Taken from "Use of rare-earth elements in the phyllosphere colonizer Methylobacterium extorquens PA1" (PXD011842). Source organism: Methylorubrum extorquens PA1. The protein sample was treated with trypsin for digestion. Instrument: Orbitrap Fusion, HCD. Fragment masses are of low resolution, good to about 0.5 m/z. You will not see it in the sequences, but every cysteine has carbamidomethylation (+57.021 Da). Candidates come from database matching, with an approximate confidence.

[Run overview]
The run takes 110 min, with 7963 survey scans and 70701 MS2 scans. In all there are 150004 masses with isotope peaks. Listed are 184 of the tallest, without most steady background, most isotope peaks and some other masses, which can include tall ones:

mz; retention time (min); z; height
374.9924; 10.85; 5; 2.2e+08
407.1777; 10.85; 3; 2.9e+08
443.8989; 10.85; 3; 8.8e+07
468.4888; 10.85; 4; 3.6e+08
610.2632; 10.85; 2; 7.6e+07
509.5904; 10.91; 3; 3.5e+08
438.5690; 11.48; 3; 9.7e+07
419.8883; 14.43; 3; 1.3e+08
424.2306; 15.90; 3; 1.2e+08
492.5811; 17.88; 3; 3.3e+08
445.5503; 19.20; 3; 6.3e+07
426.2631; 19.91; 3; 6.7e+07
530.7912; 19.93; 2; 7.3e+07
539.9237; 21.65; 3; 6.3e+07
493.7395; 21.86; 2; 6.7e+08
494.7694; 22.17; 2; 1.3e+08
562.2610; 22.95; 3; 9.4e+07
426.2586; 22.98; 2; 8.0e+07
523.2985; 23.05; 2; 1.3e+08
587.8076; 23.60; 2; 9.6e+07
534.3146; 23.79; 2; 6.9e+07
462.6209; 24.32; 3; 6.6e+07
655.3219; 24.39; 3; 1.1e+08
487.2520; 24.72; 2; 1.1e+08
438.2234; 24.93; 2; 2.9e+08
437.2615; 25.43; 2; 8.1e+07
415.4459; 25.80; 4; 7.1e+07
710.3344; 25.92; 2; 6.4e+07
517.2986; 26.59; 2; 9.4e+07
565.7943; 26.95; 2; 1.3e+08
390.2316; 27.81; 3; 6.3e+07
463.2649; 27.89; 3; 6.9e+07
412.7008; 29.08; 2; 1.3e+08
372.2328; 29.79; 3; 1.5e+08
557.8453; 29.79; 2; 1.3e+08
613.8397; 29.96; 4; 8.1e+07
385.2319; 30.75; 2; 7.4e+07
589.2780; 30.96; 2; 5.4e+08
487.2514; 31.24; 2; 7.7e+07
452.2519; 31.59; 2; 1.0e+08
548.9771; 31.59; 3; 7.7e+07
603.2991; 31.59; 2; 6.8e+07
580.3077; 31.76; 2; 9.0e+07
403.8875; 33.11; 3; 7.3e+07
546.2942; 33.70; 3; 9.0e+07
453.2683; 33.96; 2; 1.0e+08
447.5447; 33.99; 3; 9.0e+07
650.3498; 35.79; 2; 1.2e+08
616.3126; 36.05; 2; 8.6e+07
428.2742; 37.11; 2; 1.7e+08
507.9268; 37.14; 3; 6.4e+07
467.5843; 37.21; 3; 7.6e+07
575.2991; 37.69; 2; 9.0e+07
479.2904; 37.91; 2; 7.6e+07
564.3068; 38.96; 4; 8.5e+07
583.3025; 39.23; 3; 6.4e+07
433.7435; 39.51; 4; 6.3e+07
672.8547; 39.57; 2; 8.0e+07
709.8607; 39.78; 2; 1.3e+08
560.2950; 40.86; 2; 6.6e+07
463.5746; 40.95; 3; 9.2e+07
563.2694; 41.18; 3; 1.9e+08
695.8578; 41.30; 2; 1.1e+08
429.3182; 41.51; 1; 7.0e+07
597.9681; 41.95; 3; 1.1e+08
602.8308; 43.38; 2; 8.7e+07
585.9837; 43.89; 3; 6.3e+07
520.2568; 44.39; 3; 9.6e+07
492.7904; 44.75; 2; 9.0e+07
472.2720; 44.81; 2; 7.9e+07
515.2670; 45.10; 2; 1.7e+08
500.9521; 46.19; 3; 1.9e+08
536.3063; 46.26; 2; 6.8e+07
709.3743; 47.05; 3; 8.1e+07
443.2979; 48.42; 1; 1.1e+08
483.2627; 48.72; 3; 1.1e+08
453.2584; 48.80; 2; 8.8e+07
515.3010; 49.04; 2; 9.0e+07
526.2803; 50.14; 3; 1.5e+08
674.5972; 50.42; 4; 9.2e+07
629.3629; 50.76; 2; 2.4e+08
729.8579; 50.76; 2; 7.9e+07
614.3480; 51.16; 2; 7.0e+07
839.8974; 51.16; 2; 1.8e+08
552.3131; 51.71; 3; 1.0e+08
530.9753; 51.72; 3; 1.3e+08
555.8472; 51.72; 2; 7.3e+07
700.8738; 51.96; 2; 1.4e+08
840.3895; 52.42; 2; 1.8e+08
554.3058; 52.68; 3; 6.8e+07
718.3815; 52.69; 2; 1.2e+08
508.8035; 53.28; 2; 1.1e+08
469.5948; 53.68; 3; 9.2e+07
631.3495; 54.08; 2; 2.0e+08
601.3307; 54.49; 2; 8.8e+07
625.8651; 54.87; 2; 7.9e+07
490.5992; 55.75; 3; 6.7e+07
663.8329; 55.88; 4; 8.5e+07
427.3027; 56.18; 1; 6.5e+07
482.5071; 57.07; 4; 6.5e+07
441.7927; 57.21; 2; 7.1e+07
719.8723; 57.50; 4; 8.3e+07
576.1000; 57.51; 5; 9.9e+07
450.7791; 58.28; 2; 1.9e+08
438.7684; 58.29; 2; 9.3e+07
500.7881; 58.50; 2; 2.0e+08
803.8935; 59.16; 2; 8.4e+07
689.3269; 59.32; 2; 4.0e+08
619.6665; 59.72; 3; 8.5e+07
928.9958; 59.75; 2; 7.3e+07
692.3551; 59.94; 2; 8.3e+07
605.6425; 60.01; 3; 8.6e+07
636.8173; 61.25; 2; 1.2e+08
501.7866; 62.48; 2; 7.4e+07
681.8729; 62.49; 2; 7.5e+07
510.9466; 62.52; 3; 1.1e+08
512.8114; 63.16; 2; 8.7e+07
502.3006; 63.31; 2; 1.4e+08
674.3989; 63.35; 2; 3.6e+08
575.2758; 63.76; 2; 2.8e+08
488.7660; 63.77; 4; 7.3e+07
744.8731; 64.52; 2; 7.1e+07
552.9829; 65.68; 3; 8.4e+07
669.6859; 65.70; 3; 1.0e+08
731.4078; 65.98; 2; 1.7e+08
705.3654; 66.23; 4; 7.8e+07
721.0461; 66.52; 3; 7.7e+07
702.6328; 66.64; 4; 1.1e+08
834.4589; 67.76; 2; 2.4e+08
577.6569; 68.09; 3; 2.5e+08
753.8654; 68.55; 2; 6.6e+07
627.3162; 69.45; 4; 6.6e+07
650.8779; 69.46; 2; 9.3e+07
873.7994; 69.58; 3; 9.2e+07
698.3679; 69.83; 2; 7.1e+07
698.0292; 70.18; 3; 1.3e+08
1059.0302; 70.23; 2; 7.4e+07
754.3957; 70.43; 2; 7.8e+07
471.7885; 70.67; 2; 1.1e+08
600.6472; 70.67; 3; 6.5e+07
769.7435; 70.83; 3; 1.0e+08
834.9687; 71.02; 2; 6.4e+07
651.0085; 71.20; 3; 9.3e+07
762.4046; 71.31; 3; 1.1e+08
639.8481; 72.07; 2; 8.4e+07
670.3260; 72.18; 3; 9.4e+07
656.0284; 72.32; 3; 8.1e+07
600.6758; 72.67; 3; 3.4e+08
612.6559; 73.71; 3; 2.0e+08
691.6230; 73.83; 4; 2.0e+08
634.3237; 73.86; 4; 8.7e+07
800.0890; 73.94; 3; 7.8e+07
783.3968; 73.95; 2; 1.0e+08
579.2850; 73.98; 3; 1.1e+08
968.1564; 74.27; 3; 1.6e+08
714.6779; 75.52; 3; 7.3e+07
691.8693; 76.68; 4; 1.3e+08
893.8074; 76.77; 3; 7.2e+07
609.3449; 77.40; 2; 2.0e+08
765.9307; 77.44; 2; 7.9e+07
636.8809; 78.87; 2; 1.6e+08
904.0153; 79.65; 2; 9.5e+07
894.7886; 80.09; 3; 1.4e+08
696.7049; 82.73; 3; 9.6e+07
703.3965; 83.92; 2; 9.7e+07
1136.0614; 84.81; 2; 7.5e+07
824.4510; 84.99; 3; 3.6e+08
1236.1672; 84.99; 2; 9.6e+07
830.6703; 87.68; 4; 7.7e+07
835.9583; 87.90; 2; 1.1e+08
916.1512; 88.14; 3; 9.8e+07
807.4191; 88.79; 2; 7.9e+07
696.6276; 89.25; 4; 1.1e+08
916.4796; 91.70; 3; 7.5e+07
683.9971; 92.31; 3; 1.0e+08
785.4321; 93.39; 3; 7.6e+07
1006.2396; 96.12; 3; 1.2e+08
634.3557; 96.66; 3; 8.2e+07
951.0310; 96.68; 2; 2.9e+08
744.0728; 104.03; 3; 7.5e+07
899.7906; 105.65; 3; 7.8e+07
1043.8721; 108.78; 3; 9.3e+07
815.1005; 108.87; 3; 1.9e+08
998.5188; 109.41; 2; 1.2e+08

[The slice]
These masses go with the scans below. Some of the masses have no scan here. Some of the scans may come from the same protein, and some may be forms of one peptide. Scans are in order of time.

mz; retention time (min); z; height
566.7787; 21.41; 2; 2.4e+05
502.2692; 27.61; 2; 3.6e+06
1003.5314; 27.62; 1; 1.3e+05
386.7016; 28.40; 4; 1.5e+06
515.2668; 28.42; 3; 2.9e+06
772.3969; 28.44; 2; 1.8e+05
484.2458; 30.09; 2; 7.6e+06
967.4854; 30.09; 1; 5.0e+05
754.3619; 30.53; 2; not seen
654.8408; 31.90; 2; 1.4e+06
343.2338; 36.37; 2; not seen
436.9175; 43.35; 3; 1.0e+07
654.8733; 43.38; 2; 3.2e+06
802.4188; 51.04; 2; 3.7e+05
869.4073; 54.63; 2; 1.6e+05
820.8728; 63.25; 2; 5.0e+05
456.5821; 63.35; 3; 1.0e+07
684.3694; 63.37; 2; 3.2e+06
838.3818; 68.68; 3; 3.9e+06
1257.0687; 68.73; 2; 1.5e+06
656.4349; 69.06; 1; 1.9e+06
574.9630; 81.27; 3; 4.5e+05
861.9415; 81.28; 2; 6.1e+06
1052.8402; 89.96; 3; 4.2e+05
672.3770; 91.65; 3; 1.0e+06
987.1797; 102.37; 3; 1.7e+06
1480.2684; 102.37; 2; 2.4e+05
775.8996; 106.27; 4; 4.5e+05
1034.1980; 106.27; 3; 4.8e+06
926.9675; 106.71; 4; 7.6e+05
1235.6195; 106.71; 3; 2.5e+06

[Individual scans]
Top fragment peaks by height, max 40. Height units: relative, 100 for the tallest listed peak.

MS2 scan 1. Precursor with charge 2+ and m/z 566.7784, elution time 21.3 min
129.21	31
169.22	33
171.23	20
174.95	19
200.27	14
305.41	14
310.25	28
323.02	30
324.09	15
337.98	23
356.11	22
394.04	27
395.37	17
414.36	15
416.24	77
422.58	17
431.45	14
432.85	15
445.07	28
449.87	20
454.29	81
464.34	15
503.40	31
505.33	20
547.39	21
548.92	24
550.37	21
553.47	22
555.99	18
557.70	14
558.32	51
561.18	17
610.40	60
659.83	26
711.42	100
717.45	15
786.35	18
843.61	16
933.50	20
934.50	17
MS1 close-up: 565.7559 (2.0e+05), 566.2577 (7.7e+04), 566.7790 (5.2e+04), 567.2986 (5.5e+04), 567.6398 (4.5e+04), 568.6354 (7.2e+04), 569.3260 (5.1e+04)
Candidate sequences:
  (pyro)-QNPVTGHGPSR | 0.99
From: Pantothenate kinase (coaA, B7KPN0, Methylorubrum extorquens)
Annotation: 174.95 (y1) | 323.02 (b3) | 416.24 (y4) | 454.29 (y9++) | 505.33 (b5-H2O) | 553.47 (y5) | 557.70 (precursor-H2O++) | 610.40 (y6) | 711.42 (y7) | 717.45 (b7)

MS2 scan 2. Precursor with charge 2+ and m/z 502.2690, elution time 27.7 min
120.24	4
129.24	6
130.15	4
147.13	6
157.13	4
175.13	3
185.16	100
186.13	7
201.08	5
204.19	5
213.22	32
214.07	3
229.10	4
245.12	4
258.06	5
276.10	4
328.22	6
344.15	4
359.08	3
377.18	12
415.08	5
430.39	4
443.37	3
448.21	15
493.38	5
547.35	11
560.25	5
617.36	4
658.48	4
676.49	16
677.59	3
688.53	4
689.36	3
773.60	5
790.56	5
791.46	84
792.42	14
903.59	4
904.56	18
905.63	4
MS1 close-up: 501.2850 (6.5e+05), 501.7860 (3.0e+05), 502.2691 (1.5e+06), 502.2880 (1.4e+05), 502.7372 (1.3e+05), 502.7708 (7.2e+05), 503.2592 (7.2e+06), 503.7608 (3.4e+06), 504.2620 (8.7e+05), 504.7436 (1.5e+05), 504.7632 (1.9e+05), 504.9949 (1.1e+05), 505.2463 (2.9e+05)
Candidate sequences:
  VLDEVATEK | 0.99
From: Putative metallo-beta-lactamase family protein (TK0001_3730, A0A2N9ASS6, Methylorubrum extorquens)
Annotation: 129.24 (y1-H2O) | 147.13 (y1) | 185.16 (a2) | 213.22 (b2) | 276.10 (y2) | 328.22 (b3) | 377.18 (y3) | 448.21 (y4) | 493.38 (precursor-H2O++) | 547.35 (y5) | 658.48 (y6-H2O) | 676.49 (y6) | 677.59 (y6 iso1) | 791.46 (y7) | 792.42 (y7 iso1) | 904.56 (y8) | 905.63 (y8 iso1)

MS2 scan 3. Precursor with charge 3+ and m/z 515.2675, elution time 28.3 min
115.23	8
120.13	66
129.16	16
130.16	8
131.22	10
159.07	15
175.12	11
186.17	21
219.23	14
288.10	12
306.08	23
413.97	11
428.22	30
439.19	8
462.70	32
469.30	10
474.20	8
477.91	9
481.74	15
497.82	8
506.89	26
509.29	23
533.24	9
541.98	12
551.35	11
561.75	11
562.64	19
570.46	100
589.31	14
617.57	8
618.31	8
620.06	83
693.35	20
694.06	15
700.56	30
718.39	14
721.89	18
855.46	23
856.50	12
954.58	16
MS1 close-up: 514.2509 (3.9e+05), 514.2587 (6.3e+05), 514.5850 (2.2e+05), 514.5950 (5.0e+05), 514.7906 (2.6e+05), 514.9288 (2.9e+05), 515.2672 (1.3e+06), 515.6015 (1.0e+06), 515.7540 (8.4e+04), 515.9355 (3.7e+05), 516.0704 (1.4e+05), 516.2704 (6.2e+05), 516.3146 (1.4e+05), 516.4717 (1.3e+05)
Candidate sequences:
  TGFVGKVHEDELGR | 0.99
From: Adenosine kinase (BK022_13395, A0A1S1P509, Methylorubrum extorquens)
Annotation: 120.13 (Imm-F) | 131.22 (a2) | 159.07 (b2) | 175.12 (y1) | 288.10 (b3-H2O) | 306.08 (b3) | 413.97 (b8++ or y11+++) | 428.22 (y7++) | 462.70 (y12+++) | 474.20 (y4) | 477.91 (y8++) | 481.74 (y13+++) | 509.29 (precursor-H2O+++) | 541.98 (y9++) | 570.46 (y10++) | 589.31 (y5) | 620.06 (y11++) | 693.35 (y12++) | 718.39 (y6) | 721.89 (y13++) | 855.46 (y7) | 856.50 (y7 iso1) | 954.58 (y8)

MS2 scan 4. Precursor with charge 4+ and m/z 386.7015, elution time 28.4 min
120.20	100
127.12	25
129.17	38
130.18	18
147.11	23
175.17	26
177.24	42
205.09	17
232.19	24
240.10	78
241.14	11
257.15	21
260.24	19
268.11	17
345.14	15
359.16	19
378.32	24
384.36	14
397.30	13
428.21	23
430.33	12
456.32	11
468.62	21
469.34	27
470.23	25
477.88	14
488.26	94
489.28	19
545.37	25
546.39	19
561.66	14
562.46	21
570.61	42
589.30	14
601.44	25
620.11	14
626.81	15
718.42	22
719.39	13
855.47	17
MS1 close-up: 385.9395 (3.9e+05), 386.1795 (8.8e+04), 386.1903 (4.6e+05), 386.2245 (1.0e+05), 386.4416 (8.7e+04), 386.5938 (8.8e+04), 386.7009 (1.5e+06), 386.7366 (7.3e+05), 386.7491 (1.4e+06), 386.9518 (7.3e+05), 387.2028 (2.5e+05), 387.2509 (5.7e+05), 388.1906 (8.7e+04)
Same neutral mass as scan 3, at another charge and at about the same time. Recurring here: scan 3's y1, y5, y6, y7, y7++, y8++, y10++ and y11++.
Candidate sequences:
  TGFVGKVHEDELGR | 0.99
From: Adenosine kinase (BK022_13395, A0A1S1P509, Methylorubrum extorquens)
Annotation: 120.20 (Imm-F) | 175.17 (y1) | 232.19 (y2) | 345.14 (y3 or b7++) | 428.21 (y7++) | 456.32 (y4-H2O) | 477.88 (y8++) | 570.61 (y10++) | 589.30 (y5) | 620.11 (y11++) | 718.42 (y6) | 855.47 (y7)

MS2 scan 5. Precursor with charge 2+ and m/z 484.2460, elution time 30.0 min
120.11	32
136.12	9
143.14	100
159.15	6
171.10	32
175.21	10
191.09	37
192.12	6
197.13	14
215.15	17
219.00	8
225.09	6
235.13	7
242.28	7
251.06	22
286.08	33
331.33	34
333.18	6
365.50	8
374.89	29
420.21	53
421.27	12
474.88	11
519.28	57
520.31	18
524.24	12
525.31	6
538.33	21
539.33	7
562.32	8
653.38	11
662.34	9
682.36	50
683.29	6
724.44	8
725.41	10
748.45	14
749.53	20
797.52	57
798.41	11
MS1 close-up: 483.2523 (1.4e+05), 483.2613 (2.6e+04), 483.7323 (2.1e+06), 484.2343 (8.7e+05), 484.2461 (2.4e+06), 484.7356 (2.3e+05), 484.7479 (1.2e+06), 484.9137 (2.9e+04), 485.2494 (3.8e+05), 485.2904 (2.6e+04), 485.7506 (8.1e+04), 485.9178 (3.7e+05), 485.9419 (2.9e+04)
Candidate sequences:
  GIDYVSSAR | 0.99
From: Adenosine kinase (BK022_13395, A0A1S1P509, Methylorubrum extorquens)
Annotation: 136.12 (Imm-Y) | 143.14 (a2) | 171.10 (b2) | 175.21 (y1) | 286.08 (b3) | 333.18 (y3) | 420.21 (y4) | 421.27 (y4 iso1) | 519.28 (y5) | 520.31 (y5 iso1) | 682.36 (y6) | 683.29 (y6 iso1) | 797.52 (y7) | 798.41 (y7 iso1)

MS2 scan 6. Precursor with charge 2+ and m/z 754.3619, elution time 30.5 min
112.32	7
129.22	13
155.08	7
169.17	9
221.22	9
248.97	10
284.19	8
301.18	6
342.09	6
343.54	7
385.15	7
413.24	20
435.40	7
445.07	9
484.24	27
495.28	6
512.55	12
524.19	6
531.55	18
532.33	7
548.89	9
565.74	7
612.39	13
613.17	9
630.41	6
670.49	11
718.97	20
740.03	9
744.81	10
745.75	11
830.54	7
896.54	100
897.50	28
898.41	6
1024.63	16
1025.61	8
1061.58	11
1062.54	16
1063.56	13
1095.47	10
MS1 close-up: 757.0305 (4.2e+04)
Candidate sequences:
  APDEAKPYFENAR | 0.99
From: Putative metallo-beta-lactamase family protein (TK0001_3730, A0A2N9ASS6, Methylorubrum extorquens)
Annotation: 169.17 (b2) | 284.19 (b3) | 385.15 (a4) | 413.24 (b4) | 484.24 (b5) | 612.39 (b6) | 670.49 (y11++) | 718.97 (y12++) | 745.75 (precursor-H2O++) | 896.54 (y7) | 897.50 (y7 iso1) | 1024.63 (y8) | 1025.61 (y8 iso1)

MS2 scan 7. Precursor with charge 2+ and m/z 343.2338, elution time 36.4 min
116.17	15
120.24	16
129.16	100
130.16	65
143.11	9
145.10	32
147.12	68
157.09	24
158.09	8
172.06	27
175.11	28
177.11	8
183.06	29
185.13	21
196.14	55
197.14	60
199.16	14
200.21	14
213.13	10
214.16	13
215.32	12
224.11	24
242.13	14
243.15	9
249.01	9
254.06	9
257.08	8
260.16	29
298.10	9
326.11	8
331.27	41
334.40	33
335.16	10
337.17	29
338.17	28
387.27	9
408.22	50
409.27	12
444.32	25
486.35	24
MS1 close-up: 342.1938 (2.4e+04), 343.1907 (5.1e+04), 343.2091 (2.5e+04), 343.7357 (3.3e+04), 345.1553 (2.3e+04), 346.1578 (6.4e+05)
Candidate sequences:
  AGLILAK | 0.90
From: Pantothenate kinase (coaA, B7KPN0, Methylorubrum extorquens)
Annotation: 129.16 (b2 or y1-H2O) | 147.12 (y1) | 214.16 (a3) | 224.11 (b3-H2O) | 242.13 (b3) | 331.27 (y3) | 334.40 (precursor-H2O++) | 444.32 (y4)

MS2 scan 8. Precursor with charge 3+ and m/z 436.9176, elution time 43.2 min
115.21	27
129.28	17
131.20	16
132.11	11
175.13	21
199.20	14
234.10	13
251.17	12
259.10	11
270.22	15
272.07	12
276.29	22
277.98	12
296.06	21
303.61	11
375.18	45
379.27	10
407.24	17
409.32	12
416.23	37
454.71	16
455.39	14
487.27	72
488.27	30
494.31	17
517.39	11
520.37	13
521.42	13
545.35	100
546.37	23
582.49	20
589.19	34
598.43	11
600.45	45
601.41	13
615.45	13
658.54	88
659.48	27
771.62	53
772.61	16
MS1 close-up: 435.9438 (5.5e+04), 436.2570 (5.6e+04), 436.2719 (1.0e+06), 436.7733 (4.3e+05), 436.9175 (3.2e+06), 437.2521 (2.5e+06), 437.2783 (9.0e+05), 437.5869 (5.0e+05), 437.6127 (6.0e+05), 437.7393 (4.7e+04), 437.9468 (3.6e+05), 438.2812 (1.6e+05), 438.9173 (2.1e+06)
Candidate sequences:
  GGQGTHLLGLVTR | 0.99
From: Adenosine kinase (BK022_13395, A0A1S1P509, Methylorubrum extorquens)
Annotation: 115.21 (b2) | 175.13 (y1) | 259.10 (y2-NH3) | 276.29 (y2) | 375.18 (y3) | 454.71 (y8++) | 517.39 (b11++) | 545.35 (y5) | 546.37 (y5 iso1) | 658.54 (y6) | 659.48 (y6 iso1) | 771.62 (y7) | 772.61 (y7 iso1)

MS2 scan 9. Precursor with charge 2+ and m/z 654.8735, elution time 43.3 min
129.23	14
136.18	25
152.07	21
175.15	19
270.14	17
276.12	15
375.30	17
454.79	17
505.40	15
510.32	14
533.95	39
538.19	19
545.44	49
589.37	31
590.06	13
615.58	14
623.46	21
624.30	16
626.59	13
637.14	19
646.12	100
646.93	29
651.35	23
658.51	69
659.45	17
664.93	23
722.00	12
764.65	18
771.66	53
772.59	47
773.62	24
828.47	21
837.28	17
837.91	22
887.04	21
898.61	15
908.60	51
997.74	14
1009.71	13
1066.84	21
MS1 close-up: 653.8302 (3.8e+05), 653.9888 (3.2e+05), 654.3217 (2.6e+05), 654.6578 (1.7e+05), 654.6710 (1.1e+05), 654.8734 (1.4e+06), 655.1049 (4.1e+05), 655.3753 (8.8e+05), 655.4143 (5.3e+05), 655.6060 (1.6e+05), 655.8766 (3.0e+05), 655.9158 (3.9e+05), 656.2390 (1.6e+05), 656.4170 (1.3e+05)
Same neutral mass as scan 8, in a different charge state and at about the same time. Recurring here: that scan's y1, y2, y3, y5, y6, y7 and y8++.
Candidate sequences:
  GGQGTHLLGLVTR | 0.99
From: Adenosine kinase (BK022_13395, A0A1S1P509, Methylorubrum extorquens)
Annotation: 175.15 (y1) | 276.12 (y2) | 375.30 (y3) | 454.79 (y8++) | 505.40 (y9++) | 510.32 (a6) | 533.95 (y10++) | 538.19 (b6) | 545.44 (y5) | 626.59 (y12++) | 646.12 (precursor-H2O++) | 651.35 (b7) | 658.51 (y6) | 659.45 (y6 iso1) | 771.66 (y7) | 908.60 (y8) | 1009.71 (y9) | 1066.84 (y10)

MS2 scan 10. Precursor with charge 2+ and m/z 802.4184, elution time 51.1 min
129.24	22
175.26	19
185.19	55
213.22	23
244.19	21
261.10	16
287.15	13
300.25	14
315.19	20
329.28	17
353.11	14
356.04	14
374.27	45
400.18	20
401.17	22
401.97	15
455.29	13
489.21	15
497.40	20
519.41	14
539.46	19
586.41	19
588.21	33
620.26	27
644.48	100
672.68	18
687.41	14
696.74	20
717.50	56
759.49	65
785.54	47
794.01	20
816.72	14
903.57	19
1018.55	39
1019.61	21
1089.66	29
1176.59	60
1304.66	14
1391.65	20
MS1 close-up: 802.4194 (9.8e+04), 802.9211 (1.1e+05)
Candidate sequences:
  VLSGASADSVETLAQR | 0.99
From: Uncharacterized protein (TK0001_3009, A0A2N9AQH6, Methylorubrum extorquens)
Annotation: 175.26 (y1) | 185.19 (a2) | 213.22 (b2) | 300.25 (b3) | 329.28 (a4) | 374.27 (y3) | 400.18 (a5) | 497.40 (b6-H2O) | 586.41 (b7) | 588.21 (y5) | 687.41 (y14-H2O++) | 696.74 (y14++) | 717.50 (y6) | 816.72 (y7) | 903.57 (y8) | 1018.55 (y9) | 1019.61 (y9 iso1) | 1089.66 (y10) | 1176.59 (y11) | 1304.66 (y13) | 1391.65 (y14)

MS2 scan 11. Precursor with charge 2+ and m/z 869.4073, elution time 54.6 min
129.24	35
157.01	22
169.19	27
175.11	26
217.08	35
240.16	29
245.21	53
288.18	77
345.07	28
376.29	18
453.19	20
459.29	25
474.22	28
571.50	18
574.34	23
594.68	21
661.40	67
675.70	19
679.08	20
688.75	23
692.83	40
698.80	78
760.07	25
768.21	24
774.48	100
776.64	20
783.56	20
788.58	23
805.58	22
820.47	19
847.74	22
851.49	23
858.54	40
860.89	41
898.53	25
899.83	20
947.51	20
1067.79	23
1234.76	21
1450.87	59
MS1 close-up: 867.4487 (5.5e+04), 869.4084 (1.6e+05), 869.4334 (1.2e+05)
Candidate sequences:
  MIVCSCNVLSDGQVR | 0.99
From: BFD-like [2Fe-2S]-binding domain-containing protein (TK0001_4212, A0A2N9ATZ2, Methylorubrum extorquens)
Annotation: 175.11 (y1) | 217.08 (a2) | 245.21 (b2) | 459.29 (y4) | 574.34 (y5) | 661.40 (y6) | 774.48 (y7) | 947.51 (b8-NH3) | 1234.76 (y11)

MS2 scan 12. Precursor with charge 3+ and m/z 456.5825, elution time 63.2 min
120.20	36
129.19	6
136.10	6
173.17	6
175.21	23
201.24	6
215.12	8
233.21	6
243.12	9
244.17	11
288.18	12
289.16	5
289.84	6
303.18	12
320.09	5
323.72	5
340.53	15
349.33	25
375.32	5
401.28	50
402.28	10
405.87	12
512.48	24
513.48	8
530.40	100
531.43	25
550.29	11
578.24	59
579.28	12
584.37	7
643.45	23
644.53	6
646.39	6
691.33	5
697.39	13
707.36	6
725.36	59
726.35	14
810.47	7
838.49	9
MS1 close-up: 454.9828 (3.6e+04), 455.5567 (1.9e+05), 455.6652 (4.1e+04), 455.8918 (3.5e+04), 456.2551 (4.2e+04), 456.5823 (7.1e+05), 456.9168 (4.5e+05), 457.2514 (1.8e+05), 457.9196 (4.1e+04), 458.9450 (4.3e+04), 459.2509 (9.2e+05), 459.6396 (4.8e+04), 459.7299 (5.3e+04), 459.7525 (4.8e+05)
Candidate sequences:
  YREEFLELIR | 0.99
From: Adenosine kinase (BK022_13395, A0A1S1P509, Methylorubrum extorquens)
Annotation: 120.20 (Imm-F) | 175.21 (y1) | 201.24 (y3++) | 288.18 (y2) | 289.84 (b4++) | 303.18 (b2-NH3) | 320.09 (b2) | 401.28 (y3) | 402.28 (y3 iso1) | 530.40 (y4) | 531.43 (y4 iso1) | 550.29 (a4) | 578.24 (b4) | 579.28 (b4 iso1) | 643.45 (y5) | 644.53 (y5 iso1) | 707.36 (b5-H2O) | 725.36 (b5) | 726.35 (b5 iso1) | 838.49 (b6)

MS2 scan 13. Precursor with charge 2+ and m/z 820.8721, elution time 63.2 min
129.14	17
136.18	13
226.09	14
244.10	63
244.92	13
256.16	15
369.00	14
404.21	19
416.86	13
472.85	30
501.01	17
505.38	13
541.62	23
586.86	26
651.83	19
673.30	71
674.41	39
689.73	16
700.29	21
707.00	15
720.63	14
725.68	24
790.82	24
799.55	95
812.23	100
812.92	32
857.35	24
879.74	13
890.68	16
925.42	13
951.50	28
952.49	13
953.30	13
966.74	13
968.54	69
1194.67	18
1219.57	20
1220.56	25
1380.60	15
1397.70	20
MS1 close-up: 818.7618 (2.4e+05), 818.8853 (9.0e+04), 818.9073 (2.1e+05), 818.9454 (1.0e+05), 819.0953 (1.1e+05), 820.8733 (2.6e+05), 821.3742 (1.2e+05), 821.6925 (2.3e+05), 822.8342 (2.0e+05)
Candidate sequences:
  (carb)-FYDLDRDPATCPK | 0.85
  something unlisted | 0.15
From: TIGR02300 family protein (KEC54_12095, A0A1P8QV39, Methylorubrum extorquens)
Annotation: 129.14 (y1-H2O) | 136.18 (Imm-Y) | 226.09 (y2-H2O) | 244.10 (y2) | 404.21 (y3) | 472.85 (y8++) | 505.38 (y4) | 586.86 (y10++) | 673.30 (y6) | 674.41 (y6 iso1) | 812.23 (precursor-H2O++) | 951.50 (b7-NH3) | 952.49 (b7-NH3 iso1) | 968.54 (b7) | 1219.57 (b10-H2O) | 1220.56 (b10-NH3) | 1380.60 (b11-NH3) | 1397.70 (b11)

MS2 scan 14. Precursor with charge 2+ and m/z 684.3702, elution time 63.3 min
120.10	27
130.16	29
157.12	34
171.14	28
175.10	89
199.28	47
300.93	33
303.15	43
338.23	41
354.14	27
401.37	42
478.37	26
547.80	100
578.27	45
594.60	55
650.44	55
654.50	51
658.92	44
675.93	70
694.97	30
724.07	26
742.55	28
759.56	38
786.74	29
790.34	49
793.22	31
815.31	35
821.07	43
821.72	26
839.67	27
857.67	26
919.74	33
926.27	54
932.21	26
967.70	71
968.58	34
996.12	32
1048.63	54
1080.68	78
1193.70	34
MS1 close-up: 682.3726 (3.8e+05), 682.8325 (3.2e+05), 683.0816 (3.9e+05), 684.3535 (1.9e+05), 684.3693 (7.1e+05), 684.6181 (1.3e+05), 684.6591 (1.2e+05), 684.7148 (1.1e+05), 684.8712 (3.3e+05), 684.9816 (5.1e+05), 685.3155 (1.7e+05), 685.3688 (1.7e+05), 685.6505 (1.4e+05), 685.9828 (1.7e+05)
The same neutral mass as scan 12, at another charge and at about the same time. Shared peaks include scan 12's b4, y1 and y3.
Candidate sequences:
  YREEFLELIR | 0.99
From: Adenosine kinase (BK022_13395, A0A1S1P509, Methylorubrum extorquens)
Annotation: 120.10 (Imm-F) | 157.12 (y1-H2O) | 175.10 (y1) | 303.15 (b2-NH3) | 401.37 (y3) | 578.27 (b4) | 790.34 (y6) | 919.74 (y7) | 967.70 (b7) | 968.58 (b7 iso1) | 1048.63 (y8) | 1080.68 (b8) | 1193.70 (b9)

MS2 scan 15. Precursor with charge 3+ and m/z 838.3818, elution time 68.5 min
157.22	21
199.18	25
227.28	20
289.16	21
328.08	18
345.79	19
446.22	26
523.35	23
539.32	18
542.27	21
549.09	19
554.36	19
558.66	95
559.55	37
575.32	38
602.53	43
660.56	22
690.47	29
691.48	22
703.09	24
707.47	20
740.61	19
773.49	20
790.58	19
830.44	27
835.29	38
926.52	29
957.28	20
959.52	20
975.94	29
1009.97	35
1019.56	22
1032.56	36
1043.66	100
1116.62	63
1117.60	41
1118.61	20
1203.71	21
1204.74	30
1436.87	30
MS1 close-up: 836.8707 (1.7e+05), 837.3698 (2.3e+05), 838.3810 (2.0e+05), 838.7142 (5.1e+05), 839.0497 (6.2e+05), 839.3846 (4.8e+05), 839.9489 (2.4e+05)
Candidate sequences:
  TMNTYLGACQGLSPDDVDEATVR | 0.90
From: Adenosine kinase (BK022_13395, A0A1S1P509, Methylorubrum extorquens)
Annotation: 157.22 (y1-H2O) | 345.79 (y6++) | 446.22 (y4) | 575.32 (y5) | 602.53 (y11++) | 690.47 (y6) | 707.47 (b6-NH3) | 1019.56 (y9) | 1116.62 (y10) | 1117.60 (y10 iso1) | 1203.71 (y11)

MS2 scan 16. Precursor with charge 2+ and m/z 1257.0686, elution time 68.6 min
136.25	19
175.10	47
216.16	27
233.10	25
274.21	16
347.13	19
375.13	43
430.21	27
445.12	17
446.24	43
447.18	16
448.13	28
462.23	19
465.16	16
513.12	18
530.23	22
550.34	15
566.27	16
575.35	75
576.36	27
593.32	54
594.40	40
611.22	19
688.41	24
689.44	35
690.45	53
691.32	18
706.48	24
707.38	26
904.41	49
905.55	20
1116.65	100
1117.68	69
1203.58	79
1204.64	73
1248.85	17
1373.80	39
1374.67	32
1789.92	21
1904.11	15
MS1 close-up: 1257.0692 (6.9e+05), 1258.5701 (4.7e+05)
Same neutral mass as scan 15, in a different charge state and at about the same time. Shared peaks include scan 15's y4, y5, y6, y10 and y11.
Candidate sequences:
  TMNTYLGACQGLSPDDVDEATVR | 0.99
From: Adenosine kinase (BK022_13395, A0A1S1P509, Methylorubrum extorquens)
Annotation: 136.25 (Imm-Y) | 175.10 (y1) | 233.10 (b2) | 274.21 (y2) | 347.13 (b3) | 375.13 (y3) | 430.21 (b4-H2O) | 446.24 (y4) | 447.18 (y4 iso1) | 448.13 (b4) | 575.35 (y5) | 576.36 (y5 iso1) | 593.32 (b5-H2O) | 611.22 (b5) | 690.45 (y6) | 691.32 (y6 iso1) | 706.48 (b6-H2O) | 707.38 (b6-NH3) | 904.41 (y8) | 905.55 (y8 iso1) | 1116.65 (y10) | 1117.68 (y10 iso1) | 1203.58 (y11) | 1204.64 (y11 iso1) | 1373.80 (y13) | 1374.67 (y13 iso1) | 1789.92 (y17)

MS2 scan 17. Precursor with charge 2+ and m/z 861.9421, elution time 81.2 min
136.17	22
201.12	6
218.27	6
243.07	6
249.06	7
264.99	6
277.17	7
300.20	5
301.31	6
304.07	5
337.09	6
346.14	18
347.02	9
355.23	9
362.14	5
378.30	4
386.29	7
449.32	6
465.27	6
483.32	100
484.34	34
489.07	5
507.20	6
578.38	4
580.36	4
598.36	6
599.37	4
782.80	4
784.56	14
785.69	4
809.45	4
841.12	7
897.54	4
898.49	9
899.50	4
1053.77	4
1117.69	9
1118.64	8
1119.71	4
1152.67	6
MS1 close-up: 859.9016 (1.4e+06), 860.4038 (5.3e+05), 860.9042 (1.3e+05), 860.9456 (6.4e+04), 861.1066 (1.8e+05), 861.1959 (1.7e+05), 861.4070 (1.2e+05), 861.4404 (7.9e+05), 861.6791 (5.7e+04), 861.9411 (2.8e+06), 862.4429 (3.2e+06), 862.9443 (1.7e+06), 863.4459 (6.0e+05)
Candidate sequences:
  VTYLEGYLWDPPAAK | 0.99
From: Adenosine kinase (BK022_13395, A0A1S1P509, Methylorubrum extorquens)
Annotation: 136.17 (Imm-Y) | 218.27 (y2) | 346.14 (b3-H2O) | 386.29 (y4) | 465.27 (y5-H2O) | 483.32 (y5) | 484.34 (y5 iso1) | 578.38 (a5) | 580.36 (y6-H2O) | 598.36 (y6) | 784.56 (y7) | 785.69 (y7 iso1) | 809.45 (b7-NH3) | 897.54 (y8) | 1117.69 (y10)

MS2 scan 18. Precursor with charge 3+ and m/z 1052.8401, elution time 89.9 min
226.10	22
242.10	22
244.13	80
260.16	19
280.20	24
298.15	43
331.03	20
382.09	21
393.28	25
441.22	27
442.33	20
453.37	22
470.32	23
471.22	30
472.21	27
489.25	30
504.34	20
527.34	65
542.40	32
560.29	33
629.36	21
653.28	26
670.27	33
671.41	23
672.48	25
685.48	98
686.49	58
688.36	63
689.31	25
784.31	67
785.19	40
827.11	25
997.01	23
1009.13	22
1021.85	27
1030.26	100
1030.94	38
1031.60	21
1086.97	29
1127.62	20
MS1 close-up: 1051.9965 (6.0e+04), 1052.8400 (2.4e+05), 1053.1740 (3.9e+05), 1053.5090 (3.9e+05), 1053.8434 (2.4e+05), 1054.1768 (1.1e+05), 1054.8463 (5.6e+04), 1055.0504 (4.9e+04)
Candidate sequences: unknown

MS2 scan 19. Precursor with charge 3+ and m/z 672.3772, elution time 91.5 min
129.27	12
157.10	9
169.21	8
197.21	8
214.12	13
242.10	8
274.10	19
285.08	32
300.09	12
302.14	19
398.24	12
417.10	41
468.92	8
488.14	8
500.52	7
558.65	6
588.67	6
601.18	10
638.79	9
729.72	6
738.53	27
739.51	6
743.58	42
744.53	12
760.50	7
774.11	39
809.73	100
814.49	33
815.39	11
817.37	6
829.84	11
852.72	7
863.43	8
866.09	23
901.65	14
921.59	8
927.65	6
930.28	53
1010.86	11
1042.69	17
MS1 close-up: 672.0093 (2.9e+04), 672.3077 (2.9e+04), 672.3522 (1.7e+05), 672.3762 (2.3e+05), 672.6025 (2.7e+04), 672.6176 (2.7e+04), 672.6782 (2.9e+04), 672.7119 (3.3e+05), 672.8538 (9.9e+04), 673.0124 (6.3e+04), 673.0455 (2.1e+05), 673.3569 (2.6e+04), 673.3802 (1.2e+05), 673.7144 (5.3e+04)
Candidate sequences:
  (carb)-LGALAAAEVIEHIGARPQR | 0.35
  something unlisted | 0.65
From: Adenosine kinase (BK022_13395, A0A1S1P509, Methylorubrum extorquens), if the peptide is right
Annotation: 129.27 (a1) | 157.10 (b1) | 214.12 (b2) | 285.08 (b3) | 398.24 (b4) | 588.67 (y10++) | 638.79 (y11++) | 738.53 (y13++) | 774.11 (y14++) | 809.73 (y15++) | 866.09 (y16++) | 901.65 (y17++) | 930.28 (y18++)

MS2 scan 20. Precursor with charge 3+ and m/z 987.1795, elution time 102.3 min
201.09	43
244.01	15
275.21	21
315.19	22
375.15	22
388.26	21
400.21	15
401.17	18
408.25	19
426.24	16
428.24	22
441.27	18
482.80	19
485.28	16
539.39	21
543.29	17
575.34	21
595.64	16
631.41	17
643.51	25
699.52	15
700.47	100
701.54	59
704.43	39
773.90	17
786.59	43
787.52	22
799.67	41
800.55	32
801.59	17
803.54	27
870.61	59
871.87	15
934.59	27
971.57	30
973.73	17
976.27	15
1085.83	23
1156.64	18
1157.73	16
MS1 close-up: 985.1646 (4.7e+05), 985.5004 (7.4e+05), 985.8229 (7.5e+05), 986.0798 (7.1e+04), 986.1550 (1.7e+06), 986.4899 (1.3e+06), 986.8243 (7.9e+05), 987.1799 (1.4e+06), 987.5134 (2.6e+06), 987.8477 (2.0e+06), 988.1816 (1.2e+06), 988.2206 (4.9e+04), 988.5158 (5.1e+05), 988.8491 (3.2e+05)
Candidate sequences:
  AENLFEVMGPATVVSGGSGANTAVGAALLGAK | 0.99
From: Adenosine kinase (BK022_13395, A0A1S1P509, Methylorubrum extorquens)
Annotation: 201.09 (b2) | 275.21 (y3) | 315.19 (b3) | 388.26 (y4) | 400.21 (y9++ or a4) | 428.24 (b4) | 543.29 (y12++) | 575.34 (b5) | 643.51 (y7) | 700.47 (y8) | 701.54 (y8 iso1) | 704.43 (b6) | 799.67 (y9) | 803.54 (b7) | 870.61 (y10) | 934.59 (b8) | 971.57 (y11) | 976.27 (y23-H2O++) | 1085.83 (y12) | 1156.64 (y13) | 1157.73 (y13 iso1)

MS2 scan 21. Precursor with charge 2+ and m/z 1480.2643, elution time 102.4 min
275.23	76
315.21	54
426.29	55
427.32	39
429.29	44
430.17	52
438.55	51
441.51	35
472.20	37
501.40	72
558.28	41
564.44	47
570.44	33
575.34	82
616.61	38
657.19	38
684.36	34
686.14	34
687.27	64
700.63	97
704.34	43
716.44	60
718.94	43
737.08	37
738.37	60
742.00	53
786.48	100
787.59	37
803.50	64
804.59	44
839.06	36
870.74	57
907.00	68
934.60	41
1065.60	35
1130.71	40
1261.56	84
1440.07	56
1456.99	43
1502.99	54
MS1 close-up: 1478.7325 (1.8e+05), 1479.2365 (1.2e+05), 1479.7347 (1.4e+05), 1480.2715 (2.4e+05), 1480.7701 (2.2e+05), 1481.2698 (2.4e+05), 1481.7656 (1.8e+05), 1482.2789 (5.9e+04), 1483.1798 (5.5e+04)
The same neutral mass as scan 20, in a different charge state and at about the same time. The peaks in common include scan 20's b3, b5, b6, b7, b8, y3, y8 and y10.
Candidate sequences:
  AENLFEVMGPATVVSGGSGANTAVGAALLGAK | 0.90
From: Adenosine kinase (BK022_13395, A0A1S1P509, Methylorubrum extorquens)
Annotation: 275.23 (y3) | 315.21 (b3) | 501.40 (y5) | 558.28 (b5-NH3) | 575.34 (b5) | 700.63 (y8) | 704.34 (b6) | 803.50 (b7) | 870.74 (y10) | 934.60 (b8)

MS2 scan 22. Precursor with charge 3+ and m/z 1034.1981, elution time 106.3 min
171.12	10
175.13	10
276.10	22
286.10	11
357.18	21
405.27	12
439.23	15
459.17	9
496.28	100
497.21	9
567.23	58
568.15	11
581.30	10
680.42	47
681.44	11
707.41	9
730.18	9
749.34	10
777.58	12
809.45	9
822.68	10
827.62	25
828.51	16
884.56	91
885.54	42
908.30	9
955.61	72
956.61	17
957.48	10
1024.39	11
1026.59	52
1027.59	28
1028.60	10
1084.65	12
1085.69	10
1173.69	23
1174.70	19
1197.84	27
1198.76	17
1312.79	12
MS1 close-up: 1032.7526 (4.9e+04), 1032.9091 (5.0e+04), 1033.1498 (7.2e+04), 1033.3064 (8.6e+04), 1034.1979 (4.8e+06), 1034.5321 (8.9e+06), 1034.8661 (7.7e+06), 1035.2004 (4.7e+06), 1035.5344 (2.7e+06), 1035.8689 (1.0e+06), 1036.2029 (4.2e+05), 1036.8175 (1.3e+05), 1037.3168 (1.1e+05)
Candidate sequences:
  AVDAFPVREVIDTTGAGDLFAAGFLAGYTR | 0.99
From: Adenosine kinase (BK022_13395, A0A1S1P509, Methylorubrum extorquens)
Annotation: 171.12 (b2) | 175.13 (y1) | 276.10 (y2) | 286.10 (b3) | 357.18 (b4) | 439.23 (y3) | 496.28 (y4) | 497.21 (y4 iso1) | 567.23 (y5) | 568.15 (y5 iso1) | 680.42 (y6) | 681.44 (y6 iso1) | 707.41 (b13++) | 730.18 (y14++) | 777.58 (b15-H2O++) | 809.45 (y7-H2O) | 827.62 (y7) | 828.51 (y7 iso1) | 884.56 (y8) | 885.54 (y8 iso1) | 908.30 (b18++) | 955.61 (y9) | 956.61 (y9 iso1) | 1026.59 (y10) | 1027.59 (y10 iso1) | 1084.65 (b10) | 1085.69 (b10 iso1) | 1173.69 (y11) | 1174.70 (y11 iso1) | 1197.84 (b11) | 1198.76 (b11 iso1) | 1312.79 (b12)

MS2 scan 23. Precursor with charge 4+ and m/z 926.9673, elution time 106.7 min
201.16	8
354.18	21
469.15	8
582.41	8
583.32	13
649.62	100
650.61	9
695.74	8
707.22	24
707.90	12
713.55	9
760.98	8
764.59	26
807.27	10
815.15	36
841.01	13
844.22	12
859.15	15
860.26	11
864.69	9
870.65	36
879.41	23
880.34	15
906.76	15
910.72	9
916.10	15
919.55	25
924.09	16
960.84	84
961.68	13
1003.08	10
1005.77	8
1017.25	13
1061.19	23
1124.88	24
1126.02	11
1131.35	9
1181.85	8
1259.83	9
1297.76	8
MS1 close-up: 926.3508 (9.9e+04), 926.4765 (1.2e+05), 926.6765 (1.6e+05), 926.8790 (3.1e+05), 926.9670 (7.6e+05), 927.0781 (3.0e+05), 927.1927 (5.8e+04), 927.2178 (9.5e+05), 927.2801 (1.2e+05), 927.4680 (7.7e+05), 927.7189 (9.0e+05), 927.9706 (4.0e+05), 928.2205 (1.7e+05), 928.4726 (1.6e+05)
Candidate sequences:
  NGSIDILFANIGELQSLYQTDDPDAAVAALREER | 0.90
From: Adenosine kinase (BK022_13395, A0A1S1P509, Methylorubrum extorquens)
Annotation: 354.18 (b4-H2O) | 469.15 (b5-H2O) | 582.41 (b6-H2O) | 583.32 (b6-NH3) | 649.62 (y12++) | 713.55 (b7) | 764.59 (y14++) | 815.15 (y15++) | 960.84 (y17++) | 1017.25 (y18++) | 1124.88 (y20++) | 1297.76 (y12)

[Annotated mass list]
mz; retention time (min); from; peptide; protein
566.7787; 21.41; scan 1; (pyro)-QNPVTGHGPSR; coaA
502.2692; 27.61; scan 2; VLDEVATEK; Putative metallo-beta-lactamase family protein (A0A2N9ASS6)
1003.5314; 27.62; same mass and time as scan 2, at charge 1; VLDEVATEK; Putative metallo-beta-lactamase family protein (A0A2N9ASS6)
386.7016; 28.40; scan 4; TGFVGKVHEDELGR; Adenosine kinase (A0A1S1P509)
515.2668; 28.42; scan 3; TGFVGKVHEDELGR; Adenosine kinase (A0A1S1P509)
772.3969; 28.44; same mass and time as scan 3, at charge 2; TGFVGKVHEDELGR; Adenosine kinase (A0A1S1P509)
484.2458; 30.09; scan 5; GIDYVSSAR; Adenosine kinase (A0A1S1P509)
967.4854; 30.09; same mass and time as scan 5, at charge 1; GIDYVSSAR; Adenosine kinase (A0A1S1P509)
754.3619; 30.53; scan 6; APDEAKPYFENAR; Putative metallo-beta-lactamase family protein (A0A2N9ASS6)
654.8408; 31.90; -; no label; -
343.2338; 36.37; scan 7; AGLILAK; coaA
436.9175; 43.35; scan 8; GGQGTHLLGLVTR; Adenosine kinase (A0A1S1P509)
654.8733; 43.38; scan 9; GGQGTHLLGLVTR; Adenosine kinase (A0A1S1P509)
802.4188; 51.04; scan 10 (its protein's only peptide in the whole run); VLSGASADSVETLAQR; Uncharacterized protein (A0A2N9AQH6) (rests on one peptide)
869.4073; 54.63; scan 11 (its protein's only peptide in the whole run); MIVCSCNVLSDGQVR; BFD-like [2Fe-2S]-binding domain-containing protein (A0A2N9ATZ2) (rests on one peptide)
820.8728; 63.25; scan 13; (carb)-FYDLDRDPATCPK; TIGR02300 family protein (A0A1P8QV39)
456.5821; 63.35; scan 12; YREEFLELIR; Adenosine kinase (A0A1S1P509)
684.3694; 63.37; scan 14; YREEFLELIR; Adenosine kinase (A0A1S1P509)
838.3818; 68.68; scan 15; TMNTYLGACQGLSPDDVDEATVR; Adenosine kinase (A0A1S1P509)
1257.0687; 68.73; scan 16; TMNTYLGACQGLSPDDVDEATVR; Adenosine kinase (A0A1S1P509)
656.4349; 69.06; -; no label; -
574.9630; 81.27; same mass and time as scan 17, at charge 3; VTYLEGYLWDPPAAK; Adenosine kinase (A0A1S1P509)
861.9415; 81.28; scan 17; VTYLEGYLWDPPAAK; Adenosine kinase (A0A1S1P509)
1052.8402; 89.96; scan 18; no label; -
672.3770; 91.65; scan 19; (carb)-LGALAAAEVIEHIGARPQR (only a guess); Adenosine kinase (A0A1S1P509), if the peptide is right
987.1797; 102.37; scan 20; AENLFEVMGPATVVSGGSGANTAVGAALLGAK; Adenosine kinase (A0A1S1P509)
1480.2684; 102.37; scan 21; AENLFEVMGPATVVSGGSGANTAVGAALLGAK; Adenosine kinase (A0A1S1P509)
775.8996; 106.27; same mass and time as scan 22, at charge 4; AVDAFPVREVIDTTGAGDLFAAGFLAGYTR; Adenosine kinase (A0A1S1P509)
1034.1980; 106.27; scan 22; AVDAFPVREVIDTTGAGDLFAAGFLAGYTR; Adenosine kinase (A0A1S1P509)
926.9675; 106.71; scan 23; NGSIDILFANIGELQSLYQTDDPDAAVAALREER; Adenosine kinase (A0A1S1P509)
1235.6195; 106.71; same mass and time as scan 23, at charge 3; NGSIDILFANIGELQSLYQTDDPDAAVAALREER; Adenosine kinase (A0A1S1P509)

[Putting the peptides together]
- Scans 1 and 7: 2 peptides of Pantothenate kinase (coaA, B7KPN0, Methylorubrum extorquens). These scans cover residues 17-27 and 317-323 of its 337 residues.
- Scans 2 and 6: 2 peptides of Putative metallo-beta-lactamase family protein (TK0001_3730, A0A2N9ASS6, Methylorubrum extorquens). These scans cover residues 154-166 and 249-257 of its 293 residues.
- Scans 3, 4, 5, 8, 9, 12, 14, 15, 16, 17, 20, 21, 22 and 23: 9 peptides of Adenosine kinase (BK022_13395, A0A1S1P509, Methylorubrum extorquens). These scans cover residues 44-89, 127-149, 153-167, 197-253 and 268-306 of its 337 residues. Scan 19 may belong here too.